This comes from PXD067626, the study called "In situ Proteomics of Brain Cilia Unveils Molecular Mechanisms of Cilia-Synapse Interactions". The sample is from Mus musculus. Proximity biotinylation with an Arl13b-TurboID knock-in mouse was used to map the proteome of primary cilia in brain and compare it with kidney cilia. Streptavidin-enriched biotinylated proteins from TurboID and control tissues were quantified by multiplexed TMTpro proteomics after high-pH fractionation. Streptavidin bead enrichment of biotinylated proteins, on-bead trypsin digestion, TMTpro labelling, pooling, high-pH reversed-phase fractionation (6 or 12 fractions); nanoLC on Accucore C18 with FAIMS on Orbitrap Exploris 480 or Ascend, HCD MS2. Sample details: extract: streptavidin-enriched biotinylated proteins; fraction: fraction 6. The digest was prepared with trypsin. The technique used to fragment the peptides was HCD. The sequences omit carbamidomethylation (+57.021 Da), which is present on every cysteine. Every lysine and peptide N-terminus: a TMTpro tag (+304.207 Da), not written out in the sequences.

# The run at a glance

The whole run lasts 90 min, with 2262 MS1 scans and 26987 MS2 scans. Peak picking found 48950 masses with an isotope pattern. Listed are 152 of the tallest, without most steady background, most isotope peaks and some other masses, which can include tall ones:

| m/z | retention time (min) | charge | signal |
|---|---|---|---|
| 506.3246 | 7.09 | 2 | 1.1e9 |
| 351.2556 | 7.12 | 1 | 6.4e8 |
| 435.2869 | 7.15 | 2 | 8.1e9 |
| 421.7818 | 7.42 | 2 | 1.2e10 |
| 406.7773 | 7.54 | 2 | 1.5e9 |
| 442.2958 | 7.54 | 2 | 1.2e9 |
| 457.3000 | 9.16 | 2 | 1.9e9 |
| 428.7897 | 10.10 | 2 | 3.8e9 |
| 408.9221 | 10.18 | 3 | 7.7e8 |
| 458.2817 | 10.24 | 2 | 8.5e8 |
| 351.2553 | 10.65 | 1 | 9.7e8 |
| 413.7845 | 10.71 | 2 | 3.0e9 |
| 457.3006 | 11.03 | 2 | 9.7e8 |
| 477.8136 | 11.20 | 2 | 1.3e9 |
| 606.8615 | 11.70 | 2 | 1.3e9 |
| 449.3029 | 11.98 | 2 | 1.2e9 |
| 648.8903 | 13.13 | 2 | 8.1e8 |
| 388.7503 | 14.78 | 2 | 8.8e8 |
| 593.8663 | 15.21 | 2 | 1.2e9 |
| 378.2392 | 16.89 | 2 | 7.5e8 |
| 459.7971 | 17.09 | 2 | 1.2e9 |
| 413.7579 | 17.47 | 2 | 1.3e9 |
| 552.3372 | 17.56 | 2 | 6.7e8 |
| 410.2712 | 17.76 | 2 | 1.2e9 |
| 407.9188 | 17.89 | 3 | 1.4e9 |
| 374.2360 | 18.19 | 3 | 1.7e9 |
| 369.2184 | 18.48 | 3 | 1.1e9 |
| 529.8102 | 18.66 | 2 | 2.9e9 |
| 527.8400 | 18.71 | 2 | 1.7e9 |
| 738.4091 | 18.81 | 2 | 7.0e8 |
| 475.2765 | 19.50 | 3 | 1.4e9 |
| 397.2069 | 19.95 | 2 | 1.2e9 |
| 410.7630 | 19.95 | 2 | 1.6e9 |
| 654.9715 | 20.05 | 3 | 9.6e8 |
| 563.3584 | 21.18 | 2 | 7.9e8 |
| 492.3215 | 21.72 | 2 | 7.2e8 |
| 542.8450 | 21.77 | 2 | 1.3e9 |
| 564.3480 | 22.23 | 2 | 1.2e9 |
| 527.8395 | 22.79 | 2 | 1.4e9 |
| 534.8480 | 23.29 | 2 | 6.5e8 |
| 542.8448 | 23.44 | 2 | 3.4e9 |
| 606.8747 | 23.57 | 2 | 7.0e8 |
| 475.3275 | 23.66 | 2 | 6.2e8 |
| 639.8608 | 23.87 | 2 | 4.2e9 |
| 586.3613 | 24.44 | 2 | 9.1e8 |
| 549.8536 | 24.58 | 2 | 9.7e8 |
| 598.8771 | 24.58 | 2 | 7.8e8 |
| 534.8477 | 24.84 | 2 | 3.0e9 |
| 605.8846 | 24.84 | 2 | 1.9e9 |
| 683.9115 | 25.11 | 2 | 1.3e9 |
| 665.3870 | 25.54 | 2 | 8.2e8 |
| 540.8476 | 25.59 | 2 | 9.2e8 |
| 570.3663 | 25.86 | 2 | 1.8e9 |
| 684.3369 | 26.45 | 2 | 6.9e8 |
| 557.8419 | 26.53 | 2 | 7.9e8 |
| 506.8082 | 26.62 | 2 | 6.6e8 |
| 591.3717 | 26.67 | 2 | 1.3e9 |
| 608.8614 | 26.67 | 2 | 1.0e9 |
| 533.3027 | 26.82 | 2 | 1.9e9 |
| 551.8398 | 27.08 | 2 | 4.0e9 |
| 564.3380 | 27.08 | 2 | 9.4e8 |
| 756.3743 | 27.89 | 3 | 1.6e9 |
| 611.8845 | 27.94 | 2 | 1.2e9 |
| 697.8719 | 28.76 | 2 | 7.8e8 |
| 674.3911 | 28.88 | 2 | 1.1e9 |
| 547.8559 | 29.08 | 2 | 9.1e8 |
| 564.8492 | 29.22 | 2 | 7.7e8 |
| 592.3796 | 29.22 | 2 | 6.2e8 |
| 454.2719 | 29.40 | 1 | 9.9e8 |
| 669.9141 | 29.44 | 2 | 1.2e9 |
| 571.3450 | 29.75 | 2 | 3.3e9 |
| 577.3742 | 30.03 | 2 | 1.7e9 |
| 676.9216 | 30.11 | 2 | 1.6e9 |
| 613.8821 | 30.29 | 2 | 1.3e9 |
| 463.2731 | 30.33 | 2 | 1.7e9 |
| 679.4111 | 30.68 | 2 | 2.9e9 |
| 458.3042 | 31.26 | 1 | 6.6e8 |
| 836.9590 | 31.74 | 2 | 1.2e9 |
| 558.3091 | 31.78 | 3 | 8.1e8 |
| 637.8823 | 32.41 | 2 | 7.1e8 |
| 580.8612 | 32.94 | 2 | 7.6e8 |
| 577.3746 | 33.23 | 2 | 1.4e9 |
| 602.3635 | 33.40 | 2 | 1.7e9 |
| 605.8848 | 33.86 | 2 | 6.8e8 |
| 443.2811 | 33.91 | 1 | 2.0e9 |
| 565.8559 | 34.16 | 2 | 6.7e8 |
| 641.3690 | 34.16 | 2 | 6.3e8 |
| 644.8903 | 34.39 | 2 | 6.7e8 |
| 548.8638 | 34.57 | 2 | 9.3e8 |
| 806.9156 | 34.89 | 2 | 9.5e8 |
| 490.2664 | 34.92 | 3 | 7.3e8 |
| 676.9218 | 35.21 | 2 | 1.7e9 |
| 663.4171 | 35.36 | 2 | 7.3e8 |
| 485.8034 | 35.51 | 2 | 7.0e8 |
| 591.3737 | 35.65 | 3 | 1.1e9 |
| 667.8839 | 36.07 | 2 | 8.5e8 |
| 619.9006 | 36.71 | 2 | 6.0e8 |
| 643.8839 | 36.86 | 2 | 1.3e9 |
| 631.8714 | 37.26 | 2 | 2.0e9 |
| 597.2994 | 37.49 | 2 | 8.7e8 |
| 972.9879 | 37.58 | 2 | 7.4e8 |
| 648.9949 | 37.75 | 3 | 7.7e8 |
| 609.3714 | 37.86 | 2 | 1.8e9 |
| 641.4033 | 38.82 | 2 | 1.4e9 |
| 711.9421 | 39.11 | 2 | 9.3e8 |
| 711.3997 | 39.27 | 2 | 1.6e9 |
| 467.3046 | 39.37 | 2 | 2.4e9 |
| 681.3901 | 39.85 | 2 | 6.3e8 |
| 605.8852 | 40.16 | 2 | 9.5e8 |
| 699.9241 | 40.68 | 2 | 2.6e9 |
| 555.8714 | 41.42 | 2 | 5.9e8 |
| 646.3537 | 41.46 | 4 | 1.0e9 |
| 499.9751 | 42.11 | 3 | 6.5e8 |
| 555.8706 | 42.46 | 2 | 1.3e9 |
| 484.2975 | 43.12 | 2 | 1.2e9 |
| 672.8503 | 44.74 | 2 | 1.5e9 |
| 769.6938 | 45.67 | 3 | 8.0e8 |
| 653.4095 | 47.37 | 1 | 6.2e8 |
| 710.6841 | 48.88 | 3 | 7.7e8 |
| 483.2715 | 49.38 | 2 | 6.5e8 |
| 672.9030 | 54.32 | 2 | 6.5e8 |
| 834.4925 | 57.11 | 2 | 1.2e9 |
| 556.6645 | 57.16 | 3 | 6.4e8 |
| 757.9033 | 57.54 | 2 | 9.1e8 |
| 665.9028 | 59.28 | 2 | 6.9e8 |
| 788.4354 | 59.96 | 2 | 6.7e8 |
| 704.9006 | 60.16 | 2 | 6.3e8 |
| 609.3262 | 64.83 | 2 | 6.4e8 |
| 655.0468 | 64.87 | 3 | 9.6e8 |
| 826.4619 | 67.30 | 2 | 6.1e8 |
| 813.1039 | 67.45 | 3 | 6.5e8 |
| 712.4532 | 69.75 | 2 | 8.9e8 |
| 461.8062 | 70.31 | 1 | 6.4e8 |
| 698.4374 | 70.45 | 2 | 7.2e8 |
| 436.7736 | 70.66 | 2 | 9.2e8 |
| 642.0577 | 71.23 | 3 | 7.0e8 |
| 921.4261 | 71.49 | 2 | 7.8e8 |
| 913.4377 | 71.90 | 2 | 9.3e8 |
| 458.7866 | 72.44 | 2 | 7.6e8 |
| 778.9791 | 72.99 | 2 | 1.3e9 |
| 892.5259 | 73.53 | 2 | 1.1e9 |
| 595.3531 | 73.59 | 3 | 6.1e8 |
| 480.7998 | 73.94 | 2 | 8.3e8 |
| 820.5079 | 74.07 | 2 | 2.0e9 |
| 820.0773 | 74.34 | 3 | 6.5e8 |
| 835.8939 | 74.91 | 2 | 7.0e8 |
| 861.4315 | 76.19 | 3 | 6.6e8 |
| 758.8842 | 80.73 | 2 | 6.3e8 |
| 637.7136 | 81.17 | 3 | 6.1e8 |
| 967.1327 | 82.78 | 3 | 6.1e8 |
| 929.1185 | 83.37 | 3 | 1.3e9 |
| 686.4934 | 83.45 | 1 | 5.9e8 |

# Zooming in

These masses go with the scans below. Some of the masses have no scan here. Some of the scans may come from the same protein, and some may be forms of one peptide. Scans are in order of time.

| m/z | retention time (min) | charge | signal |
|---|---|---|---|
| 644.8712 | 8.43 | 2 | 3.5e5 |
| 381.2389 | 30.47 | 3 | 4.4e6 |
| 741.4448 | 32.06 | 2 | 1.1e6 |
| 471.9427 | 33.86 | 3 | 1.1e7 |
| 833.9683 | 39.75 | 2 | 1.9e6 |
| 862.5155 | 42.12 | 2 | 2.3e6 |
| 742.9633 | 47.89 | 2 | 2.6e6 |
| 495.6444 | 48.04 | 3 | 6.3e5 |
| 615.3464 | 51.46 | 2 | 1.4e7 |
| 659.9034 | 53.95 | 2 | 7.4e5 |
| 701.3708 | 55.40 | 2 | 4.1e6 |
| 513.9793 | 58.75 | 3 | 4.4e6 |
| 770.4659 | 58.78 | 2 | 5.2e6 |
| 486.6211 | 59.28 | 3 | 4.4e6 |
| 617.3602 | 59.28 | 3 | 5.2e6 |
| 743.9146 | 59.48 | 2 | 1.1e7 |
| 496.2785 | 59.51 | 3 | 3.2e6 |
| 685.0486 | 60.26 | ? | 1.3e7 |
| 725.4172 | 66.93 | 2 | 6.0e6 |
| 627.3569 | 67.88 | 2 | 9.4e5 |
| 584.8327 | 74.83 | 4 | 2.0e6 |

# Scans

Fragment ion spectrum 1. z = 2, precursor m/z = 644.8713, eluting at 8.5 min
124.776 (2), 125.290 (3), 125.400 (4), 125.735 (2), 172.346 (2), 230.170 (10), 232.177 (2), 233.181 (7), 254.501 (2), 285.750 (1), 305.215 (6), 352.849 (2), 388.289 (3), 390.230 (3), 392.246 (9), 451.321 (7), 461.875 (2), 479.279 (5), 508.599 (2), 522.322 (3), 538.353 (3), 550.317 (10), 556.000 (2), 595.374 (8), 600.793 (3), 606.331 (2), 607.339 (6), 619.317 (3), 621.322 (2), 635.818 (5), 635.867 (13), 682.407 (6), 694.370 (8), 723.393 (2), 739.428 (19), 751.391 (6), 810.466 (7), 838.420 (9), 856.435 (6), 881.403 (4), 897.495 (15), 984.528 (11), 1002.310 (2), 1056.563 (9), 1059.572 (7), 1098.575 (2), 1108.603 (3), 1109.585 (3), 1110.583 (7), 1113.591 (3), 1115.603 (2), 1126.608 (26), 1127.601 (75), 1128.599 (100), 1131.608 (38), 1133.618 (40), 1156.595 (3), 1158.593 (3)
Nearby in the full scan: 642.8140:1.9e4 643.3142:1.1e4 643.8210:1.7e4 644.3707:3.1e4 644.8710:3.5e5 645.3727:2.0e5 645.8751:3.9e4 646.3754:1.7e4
Best hit: SSAGSGSK [99%]
Marked peaks:
cleaved tag	305.215
b1	392.246
y1	451.321
b2	479.279
a3	522.322
y2	538.353
b3	550.317
y3	595.374
b4	607.339
parent-H2O^2	635.867
y4	682.407
b5	694.370
a6	723.393
y5	739.428
b6	751.391
y6	810.466
b7	838.420
y7	897.495

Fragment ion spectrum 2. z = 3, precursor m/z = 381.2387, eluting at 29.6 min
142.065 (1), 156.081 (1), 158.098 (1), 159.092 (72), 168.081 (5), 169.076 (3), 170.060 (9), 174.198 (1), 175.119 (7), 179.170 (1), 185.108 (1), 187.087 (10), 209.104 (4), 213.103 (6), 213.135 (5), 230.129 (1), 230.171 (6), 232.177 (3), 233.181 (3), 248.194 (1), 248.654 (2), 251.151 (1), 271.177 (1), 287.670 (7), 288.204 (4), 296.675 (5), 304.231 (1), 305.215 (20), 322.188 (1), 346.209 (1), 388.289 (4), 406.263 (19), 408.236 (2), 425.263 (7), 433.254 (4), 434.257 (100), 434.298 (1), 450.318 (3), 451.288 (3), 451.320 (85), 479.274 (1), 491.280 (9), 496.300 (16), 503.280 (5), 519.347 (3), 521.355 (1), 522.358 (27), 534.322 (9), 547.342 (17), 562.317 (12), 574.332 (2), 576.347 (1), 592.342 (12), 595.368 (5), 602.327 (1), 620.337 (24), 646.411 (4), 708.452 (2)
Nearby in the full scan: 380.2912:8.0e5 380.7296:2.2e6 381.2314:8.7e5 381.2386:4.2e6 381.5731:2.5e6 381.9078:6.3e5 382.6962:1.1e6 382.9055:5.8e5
Best hit: ELVAHLR [98%]
Marked peaks:
y1	175.119
y3^2	213.135
y4^2	248.654
y2-NH3	271.177
y2	288.204
cleaved tag	305.215
internal AHL	322.188
a1	406.263
y3-NH3	408.236
y3	425.263
b1	434.257
y4-NH3	479.274
y4	496.300
a2	519.347
b2	547.342
y5	595.368
b3	646.411
y6	708.452

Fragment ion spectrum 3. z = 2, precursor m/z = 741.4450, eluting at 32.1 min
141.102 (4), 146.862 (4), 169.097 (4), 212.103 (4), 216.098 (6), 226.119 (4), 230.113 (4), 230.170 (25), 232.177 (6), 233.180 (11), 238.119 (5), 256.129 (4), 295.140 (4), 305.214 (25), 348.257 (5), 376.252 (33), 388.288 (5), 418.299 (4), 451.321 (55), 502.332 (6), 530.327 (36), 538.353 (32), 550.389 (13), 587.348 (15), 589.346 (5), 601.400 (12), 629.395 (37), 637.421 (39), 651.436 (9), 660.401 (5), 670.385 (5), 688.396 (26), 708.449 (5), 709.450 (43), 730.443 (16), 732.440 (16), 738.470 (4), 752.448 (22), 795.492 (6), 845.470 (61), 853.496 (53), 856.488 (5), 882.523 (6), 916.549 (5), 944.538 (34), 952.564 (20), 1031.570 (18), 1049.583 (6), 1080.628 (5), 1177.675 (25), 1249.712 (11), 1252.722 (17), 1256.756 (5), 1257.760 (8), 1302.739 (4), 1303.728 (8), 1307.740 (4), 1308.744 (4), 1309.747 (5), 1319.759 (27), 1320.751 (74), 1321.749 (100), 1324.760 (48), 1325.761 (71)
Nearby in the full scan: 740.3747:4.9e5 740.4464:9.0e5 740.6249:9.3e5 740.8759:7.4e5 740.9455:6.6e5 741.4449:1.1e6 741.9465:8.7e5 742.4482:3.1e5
Best hit: PQVTDVSK [99%]
Marked peaks:
cleaved tag	305.214
y1	451.321
a2	502.332
b2	530.327
y2	538.353
a3	601.400
b3	629.395
y3	637.421
b4	730.443
parent-H2O^2	732.440
y4	752.448
b5	845.470
y5	853.496
a6	916.549
b6	944.538
y6	952.564
b7	1031.570
y7	1080.628

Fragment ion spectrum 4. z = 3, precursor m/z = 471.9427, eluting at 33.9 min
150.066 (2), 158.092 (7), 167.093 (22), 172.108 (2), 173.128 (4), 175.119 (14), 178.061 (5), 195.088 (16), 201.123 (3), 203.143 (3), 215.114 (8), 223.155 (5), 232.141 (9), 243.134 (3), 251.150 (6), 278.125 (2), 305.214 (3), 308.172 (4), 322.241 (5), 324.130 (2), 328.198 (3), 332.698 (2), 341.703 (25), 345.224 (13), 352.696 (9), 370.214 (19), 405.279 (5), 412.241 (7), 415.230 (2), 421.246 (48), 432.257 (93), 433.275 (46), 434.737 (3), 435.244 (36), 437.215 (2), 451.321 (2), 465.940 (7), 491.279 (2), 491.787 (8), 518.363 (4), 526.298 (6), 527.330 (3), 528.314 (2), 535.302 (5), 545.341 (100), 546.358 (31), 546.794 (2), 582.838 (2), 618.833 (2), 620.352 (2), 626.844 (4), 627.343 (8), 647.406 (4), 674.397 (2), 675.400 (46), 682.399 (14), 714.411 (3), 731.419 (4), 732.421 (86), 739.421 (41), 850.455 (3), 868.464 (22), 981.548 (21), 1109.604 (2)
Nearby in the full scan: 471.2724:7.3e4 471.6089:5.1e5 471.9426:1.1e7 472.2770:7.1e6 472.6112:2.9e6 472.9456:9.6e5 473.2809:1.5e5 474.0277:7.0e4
Best hit: QLEGHLSLGR [99%]
Marked peaks:
y1-NH3	158.092
internal GH-CO	167.093
internal LS-CO	173.128
y1	175.119
internal GH	195.088
internal LS	201.123
y2-NH3	215.114
internal HL-CO	223.155
y2	232.141
internal LE	243.134
internal HL	251.150
cleaved tag	305.214
internal GHL	308.172
internal EGH	324.130
y3-NH3	328.198
y6-H2O^2	332.698
y6^2	341.703
y3	345.224
y7^2	370.214
a1	405.279
y4-NH3	415.230
y4	432.257
b1	433.275
y8^2	434.737
b5^2	435.244
internal LEGH	437.215
parent-H2O^3	465.940
y9^2	491.279
b6^2	491.787
a2	518.363
b7-H2O^2	526.298
y5-H2O	527.330
y5-NH3	528.314
b7^2	535.302
y5	545.341
b2	546.358
b8-H2O^2	582.838
b9^2	620.352
a3	647.406
b3	675.400
y6	682.399
b4-H2O	714.411
b4	732.421
y7	739.421
y8-H2O	850.455
y8	868.464
y9	981.548

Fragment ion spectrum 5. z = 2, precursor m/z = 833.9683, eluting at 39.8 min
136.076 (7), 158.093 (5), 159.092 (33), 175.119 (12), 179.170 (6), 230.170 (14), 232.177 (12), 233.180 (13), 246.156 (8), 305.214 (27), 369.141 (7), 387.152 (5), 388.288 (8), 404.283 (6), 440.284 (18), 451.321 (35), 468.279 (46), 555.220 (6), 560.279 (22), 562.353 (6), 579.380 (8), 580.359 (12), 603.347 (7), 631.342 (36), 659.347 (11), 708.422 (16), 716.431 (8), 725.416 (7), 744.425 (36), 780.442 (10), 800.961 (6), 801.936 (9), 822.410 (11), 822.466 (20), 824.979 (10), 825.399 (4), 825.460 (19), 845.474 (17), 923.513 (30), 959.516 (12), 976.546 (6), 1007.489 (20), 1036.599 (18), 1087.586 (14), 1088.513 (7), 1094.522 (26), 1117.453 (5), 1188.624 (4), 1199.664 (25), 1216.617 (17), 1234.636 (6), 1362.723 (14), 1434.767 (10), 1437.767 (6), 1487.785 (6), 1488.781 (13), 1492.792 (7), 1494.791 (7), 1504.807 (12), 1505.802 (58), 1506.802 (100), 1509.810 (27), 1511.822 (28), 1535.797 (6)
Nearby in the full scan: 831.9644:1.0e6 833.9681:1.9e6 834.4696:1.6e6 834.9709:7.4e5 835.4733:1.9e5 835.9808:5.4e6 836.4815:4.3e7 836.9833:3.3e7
Best hit: YYLTNQEK [99%]
Marked peaks:
imm(Y)	136.076
cleaved tag	305.214
a1	440.284
y1	451.321
b1	468.279
y2-H2O	562.353
y2	580.359
a2	603.347
b2	631.342
y3	708.422
a3	716.431
b3	744.425
y4	822.466
parent-NH3^2	825.460
b4	845.474
y5	923.513
b5	959.516
y6	1036.599
a7	1188.624
y7	1199.664
b7	1216.617

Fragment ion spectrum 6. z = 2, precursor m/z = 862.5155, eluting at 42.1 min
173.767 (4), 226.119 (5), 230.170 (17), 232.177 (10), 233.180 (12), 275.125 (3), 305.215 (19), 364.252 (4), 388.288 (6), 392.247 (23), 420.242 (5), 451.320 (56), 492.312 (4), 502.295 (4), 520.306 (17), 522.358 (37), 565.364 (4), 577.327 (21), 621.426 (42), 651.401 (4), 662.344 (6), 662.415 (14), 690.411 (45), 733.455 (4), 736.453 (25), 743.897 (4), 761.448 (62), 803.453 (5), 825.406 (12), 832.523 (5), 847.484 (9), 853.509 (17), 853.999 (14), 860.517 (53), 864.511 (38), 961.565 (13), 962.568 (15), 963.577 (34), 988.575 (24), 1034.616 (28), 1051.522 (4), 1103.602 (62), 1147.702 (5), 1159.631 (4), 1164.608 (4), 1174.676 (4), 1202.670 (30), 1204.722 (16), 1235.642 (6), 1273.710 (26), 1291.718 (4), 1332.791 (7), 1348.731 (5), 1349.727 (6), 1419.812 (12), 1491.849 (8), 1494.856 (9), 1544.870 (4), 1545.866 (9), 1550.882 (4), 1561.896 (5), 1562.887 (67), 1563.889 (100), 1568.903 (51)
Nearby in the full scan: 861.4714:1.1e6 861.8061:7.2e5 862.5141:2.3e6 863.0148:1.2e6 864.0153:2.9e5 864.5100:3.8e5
Best hit: SQGLAVQDVAK [99%]
Marked peaks:
cleaved tag	305.215
a1	364.252
b1	392.247
y1	451.320
a2	492.312
b2-H2O	502.295
b2	520.306
y2	522.358
b3	577.327
y3	621.426
a4	662.415
b4	690.411
a5	733.455
y4	736.453
b5	761.448
a6	832.523
y5-NH3	847.484
parent-H2O^2	853.509
parent-NH3^2	853.999
b6	860.517
y5	864.511
y6	963.577
b7	988.575
y7	1034.616
b8	1103.602
y8	1147.702
a9	1174.676
b9	1202.670
y9	1204.722
b10	1273.710
y10	1332.791

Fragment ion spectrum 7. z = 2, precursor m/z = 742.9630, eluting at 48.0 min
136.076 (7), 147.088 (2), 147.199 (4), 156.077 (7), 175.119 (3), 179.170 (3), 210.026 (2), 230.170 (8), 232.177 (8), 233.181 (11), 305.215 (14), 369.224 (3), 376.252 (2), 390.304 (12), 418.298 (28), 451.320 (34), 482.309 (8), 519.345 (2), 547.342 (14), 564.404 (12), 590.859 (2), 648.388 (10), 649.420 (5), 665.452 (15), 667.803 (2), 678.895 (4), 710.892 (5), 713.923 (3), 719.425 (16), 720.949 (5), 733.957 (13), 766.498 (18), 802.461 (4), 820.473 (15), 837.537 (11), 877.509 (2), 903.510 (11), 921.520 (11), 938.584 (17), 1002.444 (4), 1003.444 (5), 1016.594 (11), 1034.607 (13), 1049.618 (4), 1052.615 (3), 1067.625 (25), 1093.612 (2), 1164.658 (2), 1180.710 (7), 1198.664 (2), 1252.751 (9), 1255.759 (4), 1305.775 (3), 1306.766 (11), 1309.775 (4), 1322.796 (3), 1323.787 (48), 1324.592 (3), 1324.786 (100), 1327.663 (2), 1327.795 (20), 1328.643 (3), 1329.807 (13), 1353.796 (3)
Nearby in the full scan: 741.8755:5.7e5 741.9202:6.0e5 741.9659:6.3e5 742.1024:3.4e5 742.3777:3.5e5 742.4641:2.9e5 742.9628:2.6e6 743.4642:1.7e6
Best hit: IETATTLK [99%]
Marked peaks:
cleaved tag	305.215
a1	390.304
b1	418.298
y1	451.320
a2	519.345
b2	547.342
y2	564.404
b3	648.388
y3	665.452
b4	719.425
parent-H2O^2	733.957
y4	766.498
b5-H2O	802.461
b5	820.473
y5	837.537
b6-H2O	903.510
b6	921.520
y6	938.584
b7-H2O	1016.594
b7	1034.607
y7-H2O	1049.618
y7	1067.625

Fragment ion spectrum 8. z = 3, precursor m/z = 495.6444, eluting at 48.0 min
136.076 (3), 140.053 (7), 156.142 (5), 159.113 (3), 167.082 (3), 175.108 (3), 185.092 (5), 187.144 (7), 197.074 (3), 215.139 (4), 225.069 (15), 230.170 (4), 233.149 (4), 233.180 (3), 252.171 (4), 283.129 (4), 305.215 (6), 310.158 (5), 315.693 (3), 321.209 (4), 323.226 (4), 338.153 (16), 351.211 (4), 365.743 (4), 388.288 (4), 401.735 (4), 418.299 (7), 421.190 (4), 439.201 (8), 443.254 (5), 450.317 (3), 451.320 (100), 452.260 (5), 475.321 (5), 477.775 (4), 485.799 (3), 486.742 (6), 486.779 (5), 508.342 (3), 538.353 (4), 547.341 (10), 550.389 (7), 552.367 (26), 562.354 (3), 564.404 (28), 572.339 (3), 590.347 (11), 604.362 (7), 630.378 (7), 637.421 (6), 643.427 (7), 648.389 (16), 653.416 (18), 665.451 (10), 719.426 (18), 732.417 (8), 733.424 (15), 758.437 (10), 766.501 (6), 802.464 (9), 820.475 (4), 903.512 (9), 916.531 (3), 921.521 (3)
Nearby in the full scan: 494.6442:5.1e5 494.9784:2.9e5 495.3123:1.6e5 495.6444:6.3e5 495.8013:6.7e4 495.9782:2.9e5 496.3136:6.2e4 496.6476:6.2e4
The same neutral mass as scan 7, at another charge and at about the same time. The peaks in common include scan 7's b3, b4, b5, b6, y1, y2, y3 and y4.
Best hit: IETATTLK [99%]
Marked peaks:
internal TL-CO	187.144
internal TL	215.139
cleaved tag	305.215
b1	418.299
y1	451.320
b2	547.341
y2	564.404
b3-H2O	630.378
b3	648.389
y3	665.451
b4	719.426
y4	766.501
b5-H2O	802.464
b5	820.475
b6-H2O	903.512
b6	921.521

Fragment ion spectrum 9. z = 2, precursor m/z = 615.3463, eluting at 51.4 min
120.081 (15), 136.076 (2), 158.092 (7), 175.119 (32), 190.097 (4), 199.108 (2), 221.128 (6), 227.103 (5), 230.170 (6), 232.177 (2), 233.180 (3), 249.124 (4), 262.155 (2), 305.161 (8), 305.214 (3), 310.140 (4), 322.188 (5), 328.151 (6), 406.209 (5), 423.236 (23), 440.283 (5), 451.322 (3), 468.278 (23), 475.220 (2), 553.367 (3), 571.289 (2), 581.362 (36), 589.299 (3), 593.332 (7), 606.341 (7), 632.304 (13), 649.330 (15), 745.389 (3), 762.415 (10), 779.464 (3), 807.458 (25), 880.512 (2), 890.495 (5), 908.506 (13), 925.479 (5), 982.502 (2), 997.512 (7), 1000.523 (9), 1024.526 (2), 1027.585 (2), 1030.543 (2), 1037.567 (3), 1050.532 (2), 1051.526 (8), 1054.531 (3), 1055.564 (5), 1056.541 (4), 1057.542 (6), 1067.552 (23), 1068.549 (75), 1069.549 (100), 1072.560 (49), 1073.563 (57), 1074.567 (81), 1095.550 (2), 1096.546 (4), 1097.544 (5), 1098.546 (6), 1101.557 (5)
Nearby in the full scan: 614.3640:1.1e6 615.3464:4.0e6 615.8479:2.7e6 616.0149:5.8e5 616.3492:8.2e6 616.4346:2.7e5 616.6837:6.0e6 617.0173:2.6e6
Best hit: YLPETFR [98%]
Marked peaks:
imm(F)	120.081
imm(Y)	136.076
y1-NH3	158.092
y1	175.119
y2-NH3	305.161
cleaved tag	305.214
internal PET-H2O	310.140
y2	322.188
internal PET	328.151
y3-NH3	406.209
y3	423.236
a1	440.283
b1	468.278
internal PETF	475.220
a2	553.367
b2	581.362
parent-H2O^2	606.341
y5-NH3	632.304
y5	649.330
y6-NH3	745.389
y6	762.415
a4	779.464
b4	807.458
a5	880.512
b5-H2O	890.495
b5	908.506
a6	1027.585
b6-H2O	1037.567
b6	1055.564

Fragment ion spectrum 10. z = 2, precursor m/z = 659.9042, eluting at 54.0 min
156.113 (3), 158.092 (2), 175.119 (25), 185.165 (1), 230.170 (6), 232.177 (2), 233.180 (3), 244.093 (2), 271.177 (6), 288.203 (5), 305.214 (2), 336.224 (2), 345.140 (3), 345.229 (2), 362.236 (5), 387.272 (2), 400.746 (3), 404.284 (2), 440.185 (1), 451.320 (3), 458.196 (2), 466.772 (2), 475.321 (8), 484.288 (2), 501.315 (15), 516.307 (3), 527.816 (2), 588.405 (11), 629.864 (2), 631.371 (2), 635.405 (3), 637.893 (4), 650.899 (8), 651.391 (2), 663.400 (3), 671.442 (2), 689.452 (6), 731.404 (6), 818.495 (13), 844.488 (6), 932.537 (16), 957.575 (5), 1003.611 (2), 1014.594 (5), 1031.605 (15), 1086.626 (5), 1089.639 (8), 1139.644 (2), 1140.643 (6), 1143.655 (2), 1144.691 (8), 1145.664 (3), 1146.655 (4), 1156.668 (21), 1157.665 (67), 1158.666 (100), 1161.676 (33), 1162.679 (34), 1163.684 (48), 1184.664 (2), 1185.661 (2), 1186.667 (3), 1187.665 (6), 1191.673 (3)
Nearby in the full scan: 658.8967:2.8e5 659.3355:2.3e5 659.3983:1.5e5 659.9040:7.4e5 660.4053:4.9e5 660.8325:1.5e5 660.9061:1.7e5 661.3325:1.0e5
Best hit: GLITENVIR [99%]
Marked peaks:
y1-NH3	158.092
y1	175.119
y2-NH3	271.177
y2	288.203
cleaved tag	305.214
internal TEN	345.140
b1	362.236
y3	387.272
b2	475.321
y4-NH3	484.288
y4	501.315
b3	588.405
parent-H2O^2	650.899
parent-NH3^2	651.391
b4-H2O	671.442
b4	689.452
y6	731.404
b5	818.495
y7	844.488
b6	932.537
y8	957.575
a7	1003.611
b7	1031.605
b8	1144.691

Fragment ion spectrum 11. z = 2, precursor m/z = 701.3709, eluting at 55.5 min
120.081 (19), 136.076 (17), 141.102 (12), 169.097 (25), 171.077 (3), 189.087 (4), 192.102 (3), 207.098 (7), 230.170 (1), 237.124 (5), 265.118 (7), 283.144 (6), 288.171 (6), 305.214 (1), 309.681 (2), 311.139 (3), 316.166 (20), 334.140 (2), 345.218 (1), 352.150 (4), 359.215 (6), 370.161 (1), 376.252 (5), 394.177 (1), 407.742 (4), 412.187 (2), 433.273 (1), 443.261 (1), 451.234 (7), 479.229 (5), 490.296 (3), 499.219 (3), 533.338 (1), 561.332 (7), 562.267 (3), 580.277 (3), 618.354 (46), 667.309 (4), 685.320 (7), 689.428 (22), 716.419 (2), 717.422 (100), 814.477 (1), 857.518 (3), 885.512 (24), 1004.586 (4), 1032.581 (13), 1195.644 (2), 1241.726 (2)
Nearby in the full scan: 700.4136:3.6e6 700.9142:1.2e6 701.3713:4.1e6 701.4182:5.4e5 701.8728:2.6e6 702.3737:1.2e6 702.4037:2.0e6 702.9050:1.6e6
Best hit: AGGAGVPAFYTS [99%]
Marked peaks:
imm(F)	120.081
imm(Y)	136.076
internal PA-CO	141.102
internal PA	169.097
y2-H2O	189.087
y2	207.098
internal YT-CO	237.124
internal YT	265.118
internal FY-CO	283.144
cleaved tag	305.214
internal FY	311.139
internal PAF	316.166
y3-H2O	352.150
y3	370.161
b1	376.252
internal FYT-H2O	394.177
internal FYT	412.187
b2	433.273
internal PAFY	479.229
b3	490.296
y4-H2O	499.219
a4	533.338
b4	561.332
internal PAFYT	580.277
b5	618.354
y6-H2O	667.309
y6	685.320
a6	689.428
b6	717.422
b7	814.477
a8	857.518
b8	885.512
a9	1004.586
b9	1032.581
b10	1195.644

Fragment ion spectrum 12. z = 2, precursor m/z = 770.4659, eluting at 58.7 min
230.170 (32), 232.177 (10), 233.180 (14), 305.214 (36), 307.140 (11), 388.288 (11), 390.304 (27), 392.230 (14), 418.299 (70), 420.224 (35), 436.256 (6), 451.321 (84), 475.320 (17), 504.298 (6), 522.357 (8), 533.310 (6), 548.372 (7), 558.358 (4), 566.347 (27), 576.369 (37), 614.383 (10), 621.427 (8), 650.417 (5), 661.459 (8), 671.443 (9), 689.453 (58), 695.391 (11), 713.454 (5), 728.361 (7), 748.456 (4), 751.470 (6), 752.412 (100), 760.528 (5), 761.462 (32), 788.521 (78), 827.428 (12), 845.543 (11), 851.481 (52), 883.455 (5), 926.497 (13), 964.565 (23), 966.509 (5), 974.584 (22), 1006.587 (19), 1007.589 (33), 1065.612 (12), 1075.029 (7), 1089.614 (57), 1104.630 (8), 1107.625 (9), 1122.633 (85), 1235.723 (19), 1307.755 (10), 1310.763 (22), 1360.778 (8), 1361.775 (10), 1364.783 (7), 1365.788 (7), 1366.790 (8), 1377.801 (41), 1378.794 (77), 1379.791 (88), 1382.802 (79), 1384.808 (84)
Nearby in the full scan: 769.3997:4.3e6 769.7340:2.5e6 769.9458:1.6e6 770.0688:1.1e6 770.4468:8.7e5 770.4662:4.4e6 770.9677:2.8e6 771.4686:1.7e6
Best hit: IGTLVGEDK [99%]
Marked peaks:
cleaved tag	305.214
a1	390.304
b1	418.299
y1	451.321
b2	475.320
y7^2	533.310
a3	548.372
b3-H2O	558.358
y2	566.347
b3	576.369
a4	661.459
b4-H2O	671.443
b4	689.453
y3	695.391
y4	752.412
a5	760.528
parent-H2O^2	761.462
b5	788.521
b6	845.543
y5	851.481
y6	964.565
b7	974.584
y7	1065.612
b8	1089.614
y8-H2O	1104.630
y8	1122.633

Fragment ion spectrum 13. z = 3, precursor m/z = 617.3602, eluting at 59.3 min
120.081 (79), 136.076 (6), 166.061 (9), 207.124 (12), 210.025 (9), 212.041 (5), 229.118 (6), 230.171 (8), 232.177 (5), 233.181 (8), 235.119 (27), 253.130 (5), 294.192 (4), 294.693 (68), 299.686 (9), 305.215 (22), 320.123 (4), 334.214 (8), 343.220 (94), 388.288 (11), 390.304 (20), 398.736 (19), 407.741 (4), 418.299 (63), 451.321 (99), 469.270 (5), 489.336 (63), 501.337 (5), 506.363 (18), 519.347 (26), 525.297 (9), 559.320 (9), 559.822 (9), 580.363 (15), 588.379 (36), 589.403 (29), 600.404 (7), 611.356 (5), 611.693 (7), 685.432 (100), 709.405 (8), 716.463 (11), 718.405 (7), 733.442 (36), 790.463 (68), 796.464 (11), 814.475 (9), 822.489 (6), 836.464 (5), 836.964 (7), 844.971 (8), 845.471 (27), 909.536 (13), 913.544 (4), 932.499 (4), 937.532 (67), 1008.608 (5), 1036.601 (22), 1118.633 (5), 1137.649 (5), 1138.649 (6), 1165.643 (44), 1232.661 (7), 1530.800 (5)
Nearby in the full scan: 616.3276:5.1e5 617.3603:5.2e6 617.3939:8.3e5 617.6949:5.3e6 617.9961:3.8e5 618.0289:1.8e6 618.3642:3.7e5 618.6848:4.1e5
Best hit: LTVN[Deamidated]GFVEPHK [99%]
Marked peaks:
imm(F)	120.081
internal PH-CO	207.124
internal VE	229.118
internal PH	235.119
y2^2	294.693
cleaved tag	305.215
internal N[Deamidated]GF	320.123
y3^2	343.220
a1	390.304
y4-H2O^2	398.736
y4^2	407.741
b1	418.299
y1	451.321
b2-H2O	501.337
b2	519.347
y7^2	559.320
y7^2 isotope	559.822
y2	588.379
b3-H2O	600.404
parent-H2O^3	611.356
parent-H2O^3 isotope	611.693
y3	685.432
b4	733.442
b5	790.463
y4-H2O	796.464
y4	814.475
a6	909.536
y5	913.544
b6	937.532
a7	1008.608
b7	1036.601
a8	1137.649
a8 isotope	1138.649
b8	1165.643
y8	1232.661

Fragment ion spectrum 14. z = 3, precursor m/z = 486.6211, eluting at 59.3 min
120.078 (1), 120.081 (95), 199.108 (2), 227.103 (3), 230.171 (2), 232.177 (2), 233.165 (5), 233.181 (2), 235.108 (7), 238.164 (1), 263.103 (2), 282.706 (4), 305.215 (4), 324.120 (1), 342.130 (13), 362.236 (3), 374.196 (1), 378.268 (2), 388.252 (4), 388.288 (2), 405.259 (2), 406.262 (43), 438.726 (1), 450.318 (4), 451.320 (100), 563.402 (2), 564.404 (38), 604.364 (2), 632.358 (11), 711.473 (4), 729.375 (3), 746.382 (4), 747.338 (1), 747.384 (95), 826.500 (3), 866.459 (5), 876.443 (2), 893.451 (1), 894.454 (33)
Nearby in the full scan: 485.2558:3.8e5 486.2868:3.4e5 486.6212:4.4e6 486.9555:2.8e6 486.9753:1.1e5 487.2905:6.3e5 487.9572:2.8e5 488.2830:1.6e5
Best hit: TPEDFLK [99%]
Marked peaks:
imm(F)	120.081
internal PE-CO	199.108
internal PE	227.103
internal DF-CO	235.108
internal DF	263.103
y2^2	282.706
cleaved tag	305.215
internal PED-H2O	324.120
internal PED	342.130
a1	378.268
b1	406.262
y1	451.320
y2	564.404
a3	604.364
b3	632.358
y3	711.473
b4-H2O	729.375
b4	747.384
y4	826.500
a5	866.459
b5-H2O	876.443
b5	894.454

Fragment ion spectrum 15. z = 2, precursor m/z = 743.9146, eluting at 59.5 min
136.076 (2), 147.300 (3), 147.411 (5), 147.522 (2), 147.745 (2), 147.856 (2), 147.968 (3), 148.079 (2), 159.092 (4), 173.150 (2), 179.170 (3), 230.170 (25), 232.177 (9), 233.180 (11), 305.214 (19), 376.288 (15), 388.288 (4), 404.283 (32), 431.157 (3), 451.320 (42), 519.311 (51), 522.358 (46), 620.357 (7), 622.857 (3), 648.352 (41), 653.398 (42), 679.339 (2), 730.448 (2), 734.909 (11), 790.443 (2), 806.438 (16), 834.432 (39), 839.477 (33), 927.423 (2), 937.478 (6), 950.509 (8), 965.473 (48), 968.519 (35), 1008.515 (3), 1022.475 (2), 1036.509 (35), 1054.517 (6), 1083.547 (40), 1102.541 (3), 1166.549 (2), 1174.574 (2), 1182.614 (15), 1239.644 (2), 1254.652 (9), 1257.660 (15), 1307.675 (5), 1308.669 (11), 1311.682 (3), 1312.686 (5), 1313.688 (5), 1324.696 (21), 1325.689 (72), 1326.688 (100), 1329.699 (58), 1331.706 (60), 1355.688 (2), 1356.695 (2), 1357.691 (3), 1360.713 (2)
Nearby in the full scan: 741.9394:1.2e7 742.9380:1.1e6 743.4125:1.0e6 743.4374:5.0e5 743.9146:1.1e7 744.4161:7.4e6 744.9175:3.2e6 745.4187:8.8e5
Best hit: VDEWMAK [99%]
Marked peaks:
imm(W)	159.092
cleaved tag	305.214
a1	376.288
b1	404.283
internal DEW	431.157
y1	451.320
b2	519.311
y2	522.358
a3	620.357
b3	648.352
y3	653.398
parent-H2O^2	734.909
a4	806.438
b4	834.432
y4	839.477
a5	937.478
y5-H2O	950.509
b5	965.473
y5	968.519
a6	1008.515
b6	1036.509
y6	1083.547

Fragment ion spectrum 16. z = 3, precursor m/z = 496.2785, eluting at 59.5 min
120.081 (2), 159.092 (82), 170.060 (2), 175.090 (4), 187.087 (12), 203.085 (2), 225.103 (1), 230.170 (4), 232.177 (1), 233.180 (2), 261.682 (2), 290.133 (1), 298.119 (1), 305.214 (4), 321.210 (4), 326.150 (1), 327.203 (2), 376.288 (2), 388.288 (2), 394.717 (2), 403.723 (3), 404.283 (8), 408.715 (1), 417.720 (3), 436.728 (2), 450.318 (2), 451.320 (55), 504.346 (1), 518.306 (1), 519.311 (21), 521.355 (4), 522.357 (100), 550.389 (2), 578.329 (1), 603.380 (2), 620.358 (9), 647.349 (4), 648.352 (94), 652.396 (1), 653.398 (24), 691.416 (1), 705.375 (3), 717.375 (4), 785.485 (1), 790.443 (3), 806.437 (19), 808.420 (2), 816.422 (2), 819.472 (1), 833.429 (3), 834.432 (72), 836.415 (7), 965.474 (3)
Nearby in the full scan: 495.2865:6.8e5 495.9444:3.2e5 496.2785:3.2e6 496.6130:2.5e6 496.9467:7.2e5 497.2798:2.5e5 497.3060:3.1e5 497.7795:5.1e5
The same neutral mass as scan 15, in a different charge state and at about the same time. Shared peaks include scan 15's b1, b2, b3, b4, b5, y1, y2 and y3.
Best hit: VDEWMAK [99%]
Marked peaks:
imm(W)	159.092
internal MA-CO	175.090
internal MA	203.085
y2^2	261.682
cleaved tag	305.214
y3^2	327.203
a1	376.288
b1	404.283
y1	451.320
y2-H2O	504.346
b2	519.311
y2	522.357
a3	620.358
b3	648.352
y3	653.398
a4	806.437
b4-H2O	816.422
b4	834.432
b5	965.474

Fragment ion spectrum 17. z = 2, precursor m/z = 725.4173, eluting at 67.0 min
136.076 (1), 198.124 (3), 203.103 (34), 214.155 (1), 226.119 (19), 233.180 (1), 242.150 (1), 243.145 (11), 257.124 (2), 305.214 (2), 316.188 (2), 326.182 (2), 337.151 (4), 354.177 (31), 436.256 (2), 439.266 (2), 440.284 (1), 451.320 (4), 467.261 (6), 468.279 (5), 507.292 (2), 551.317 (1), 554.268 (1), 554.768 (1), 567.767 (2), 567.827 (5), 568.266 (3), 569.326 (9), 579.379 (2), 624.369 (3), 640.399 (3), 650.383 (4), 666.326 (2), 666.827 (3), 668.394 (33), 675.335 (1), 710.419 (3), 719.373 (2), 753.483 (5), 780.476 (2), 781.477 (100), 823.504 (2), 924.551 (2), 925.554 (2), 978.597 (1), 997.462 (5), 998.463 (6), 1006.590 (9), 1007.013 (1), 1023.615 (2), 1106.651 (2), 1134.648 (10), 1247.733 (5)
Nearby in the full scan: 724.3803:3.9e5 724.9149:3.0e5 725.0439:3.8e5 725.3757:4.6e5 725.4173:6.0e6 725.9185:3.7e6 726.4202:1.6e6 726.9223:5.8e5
Best hit: YTVLPQQIPS [99%]
Marked peaks:
imm(Y)	136.076
internal PQ-CO	198.124
y2	203.103
internal QI-CO	214.155
internal PQ	226.119
internal QI	242.150
internal QQ	257.124
cleaved tag	305.214
y3	316.188
internal PQQ	354.177
a1	440.284
internal LPQQ	467.261
b1	468.279
b2-H2O	551.317
b2	569.326
a3	640.399
b3-H2O	650.383
b3	668.394
a4	753.483
b4	781.477
a6	978.597
b6	1006.590
a7	1106.651
b7	1134.648
b8	1247.733

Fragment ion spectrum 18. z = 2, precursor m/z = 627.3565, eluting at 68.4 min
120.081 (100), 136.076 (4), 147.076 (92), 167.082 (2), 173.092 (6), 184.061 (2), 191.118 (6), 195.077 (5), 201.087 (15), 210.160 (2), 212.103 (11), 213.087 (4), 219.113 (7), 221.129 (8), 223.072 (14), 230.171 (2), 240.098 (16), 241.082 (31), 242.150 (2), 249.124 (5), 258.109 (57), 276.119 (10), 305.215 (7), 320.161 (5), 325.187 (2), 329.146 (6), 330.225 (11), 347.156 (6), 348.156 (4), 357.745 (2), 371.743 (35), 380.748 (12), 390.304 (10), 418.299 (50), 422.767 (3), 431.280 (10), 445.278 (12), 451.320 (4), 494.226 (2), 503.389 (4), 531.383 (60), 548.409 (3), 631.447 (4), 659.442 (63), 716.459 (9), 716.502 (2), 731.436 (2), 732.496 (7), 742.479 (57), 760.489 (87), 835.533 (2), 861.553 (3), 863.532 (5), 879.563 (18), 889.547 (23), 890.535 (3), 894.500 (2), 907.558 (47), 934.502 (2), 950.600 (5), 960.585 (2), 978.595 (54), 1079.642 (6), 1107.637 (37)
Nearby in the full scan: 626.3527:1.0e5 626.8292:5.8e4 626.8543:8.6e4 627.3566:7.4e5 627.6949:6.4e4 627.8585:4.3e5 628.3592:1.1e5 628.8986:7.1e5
Best hit: LIQTFAEQ [99%]
Marked peaks:
imm(F)	120.081
y1	147.076
internal AE-CO	173.092
internal FA-CO	191.118
internal AE	201.087
internal FA	219.113
internal TF-CO	221.129
internal IQ	242.150
internal TF	249.124
y2-H2O	258.109
y2	276.119
cleaved tag	305.215
internal TFA	320.161
y3-H2O	329.146
y3	347.156
internal FAE	348.156
a1	390.304
b1	418.299
y4	494.226
a2	503.389
b2	531.383
a3	631.447
b3	659.442
a4	732.496
b4-H2O	742.479
b4	760.489
a5	879.563
b5-H2O	889.547
b5-NH3	890.535
b5	907.558
a6	950.600
b6-H2O	960.585
b6	978.595
a7	1079.642
b7	1107.637

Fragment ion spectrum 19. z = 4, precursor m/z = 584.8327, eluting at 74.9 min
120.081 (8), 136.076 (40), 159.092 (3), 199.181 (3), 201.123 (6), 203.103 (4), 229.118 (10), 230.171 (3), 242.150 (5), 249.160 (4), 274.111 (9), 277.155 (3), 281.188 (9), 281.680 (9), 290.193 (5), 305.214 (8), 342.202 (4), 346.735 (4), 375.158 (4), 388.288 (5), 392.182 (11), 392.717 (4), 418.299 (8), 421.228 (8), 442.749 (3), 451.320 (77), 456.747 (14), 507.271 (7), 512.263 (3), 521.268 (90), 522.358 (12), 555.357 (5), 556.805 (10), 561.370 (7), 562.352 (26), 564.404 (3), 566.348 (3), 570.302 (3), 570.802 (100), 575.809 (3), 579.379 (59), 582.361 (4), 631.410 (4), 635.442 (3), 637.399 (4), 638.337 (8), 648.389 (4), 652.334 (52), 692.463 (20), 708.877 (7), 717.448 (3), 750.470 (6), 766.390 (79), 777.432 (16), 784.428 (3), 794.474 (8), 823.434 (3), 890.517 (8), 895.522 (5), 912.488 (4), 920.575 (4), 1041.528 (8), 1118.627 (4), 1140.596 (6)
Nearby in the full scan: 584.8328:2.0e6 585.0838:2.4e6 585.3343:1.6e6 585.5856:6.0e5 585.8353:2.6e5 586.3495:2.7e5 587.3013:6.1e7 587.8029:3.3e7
Best hit: IHGGDGAEVYIDLLQK [99%]
Marked peaks:
imm(Y)	136.076
internal EV-CO	201.123
internal EV	229.118
internal LQ	242.150
internal YI-CO	249.160
internal YI	277.155
y2-NH3^2	281.680
y2^2	290.193
cleaved tag	305.214
internal IDL	342.202
y3^2	346.735
internal EVY	392.182
b5^2	392.717
b1	418.299
b6^2	421.228
y1	451.320
b7^2	456.747
b8-H2O^2	512.263
b8^2	521.268
b2	555.357
y2-H2O	561.370
y2-NH3	562.352
b9^2	570.802
y2	579.379
b10^2	652.334
y3	692.463
b11^2	708.877
b12^2	766.390
b5	784.428
b6-H2O	823.434
b7	912.488
y5	920.575
b8	1041.528
b9	1140.596

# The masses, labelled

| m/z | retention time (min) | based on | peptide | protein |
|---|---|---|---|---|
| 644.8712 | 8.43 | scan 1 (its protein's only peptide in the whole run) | SSAGSGSK | Zswim8 (rests on one peptide) |
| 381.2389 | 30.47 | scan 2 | ELVAHLR | Tubgcp2 (or a close relative) |
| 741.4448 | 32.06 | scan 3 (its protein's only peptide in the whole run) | PQVTDVSK | Robo2 (rests on one peptide) |
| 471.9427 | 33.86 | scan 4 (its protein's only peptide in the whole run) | QLEGHLSLGR | Pex11b (rests on one peptide) |
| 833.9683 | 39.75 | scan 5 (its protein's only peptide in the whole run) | YYLTNQEK | Pik3c3 (rests on one peptide) |
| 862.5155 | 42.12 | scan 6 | SQGLAVQDVAK | Adck5 |
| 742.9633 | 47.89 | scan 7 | IETATTLK | Ipo11 |
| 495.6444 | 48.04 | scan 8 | IETATTLK | Ipo11 |
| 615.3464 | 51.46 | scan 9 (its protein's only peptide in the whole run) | YLPETFR | Smap2 (rests on one peptide) |
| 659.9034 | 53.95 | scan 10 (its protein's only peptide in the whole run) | GLITENVIR | Fbxo10 (rests on one peptide) |
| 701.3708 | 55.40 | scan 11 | AGGAGVPAFYTS | Oxct1 |
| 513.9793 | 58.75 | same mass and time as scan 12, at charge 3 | IGTLVGEDK | Ndufa12 |
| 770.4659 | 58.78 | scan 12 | IGTLVGEDK | Ndufa12 |
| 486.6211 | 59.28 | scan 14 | TPEDFLK | Tubgcp2 |
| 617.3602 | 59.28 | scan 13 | LTVN[Deamidated]GFVEPHK | Ipo11 |
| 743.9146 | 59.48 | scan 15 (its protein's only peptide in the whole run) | VDEWMAK | Eri3 (rests on one peptide) |
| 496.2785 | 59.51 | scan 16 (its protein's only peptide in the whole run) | VDEWMAK | Eri3 (rests on one peptide) |
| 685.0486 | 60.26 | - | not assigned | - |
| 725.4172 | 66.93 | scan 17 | YTVLPQQIPS | Tubgcp2 |
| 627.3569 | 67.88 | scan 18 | LIQTFAEQ | Adck5 |
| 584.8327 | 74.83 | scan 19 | IHGGDGAEVYIDLLQK | Tubgcp2 |

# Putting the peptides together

- Scans 2, 14, 17 and 19: 4 peptides of Gamma-tubulin complex component 2 (Tubgcp2, Q921G8). These scans cover residues 19-34, 59-65, 432-441 and 508-514 of its 905 residues. 1 of the peptides could also come from a close relative.
- Scans 6 and 18: 2 peptides of Uncharacterized aarF domain-containing protein kinase 5 (Adck5, Q80V03). These scans cover residues 331-341 and 343-350 of its 582 residues.
- Scans 7, 8 and 13: 2 peptides of Importin-11 (Ipo11, Q8K2V6). These scans cover residues 221-231 and 533-540 of its 975 residues.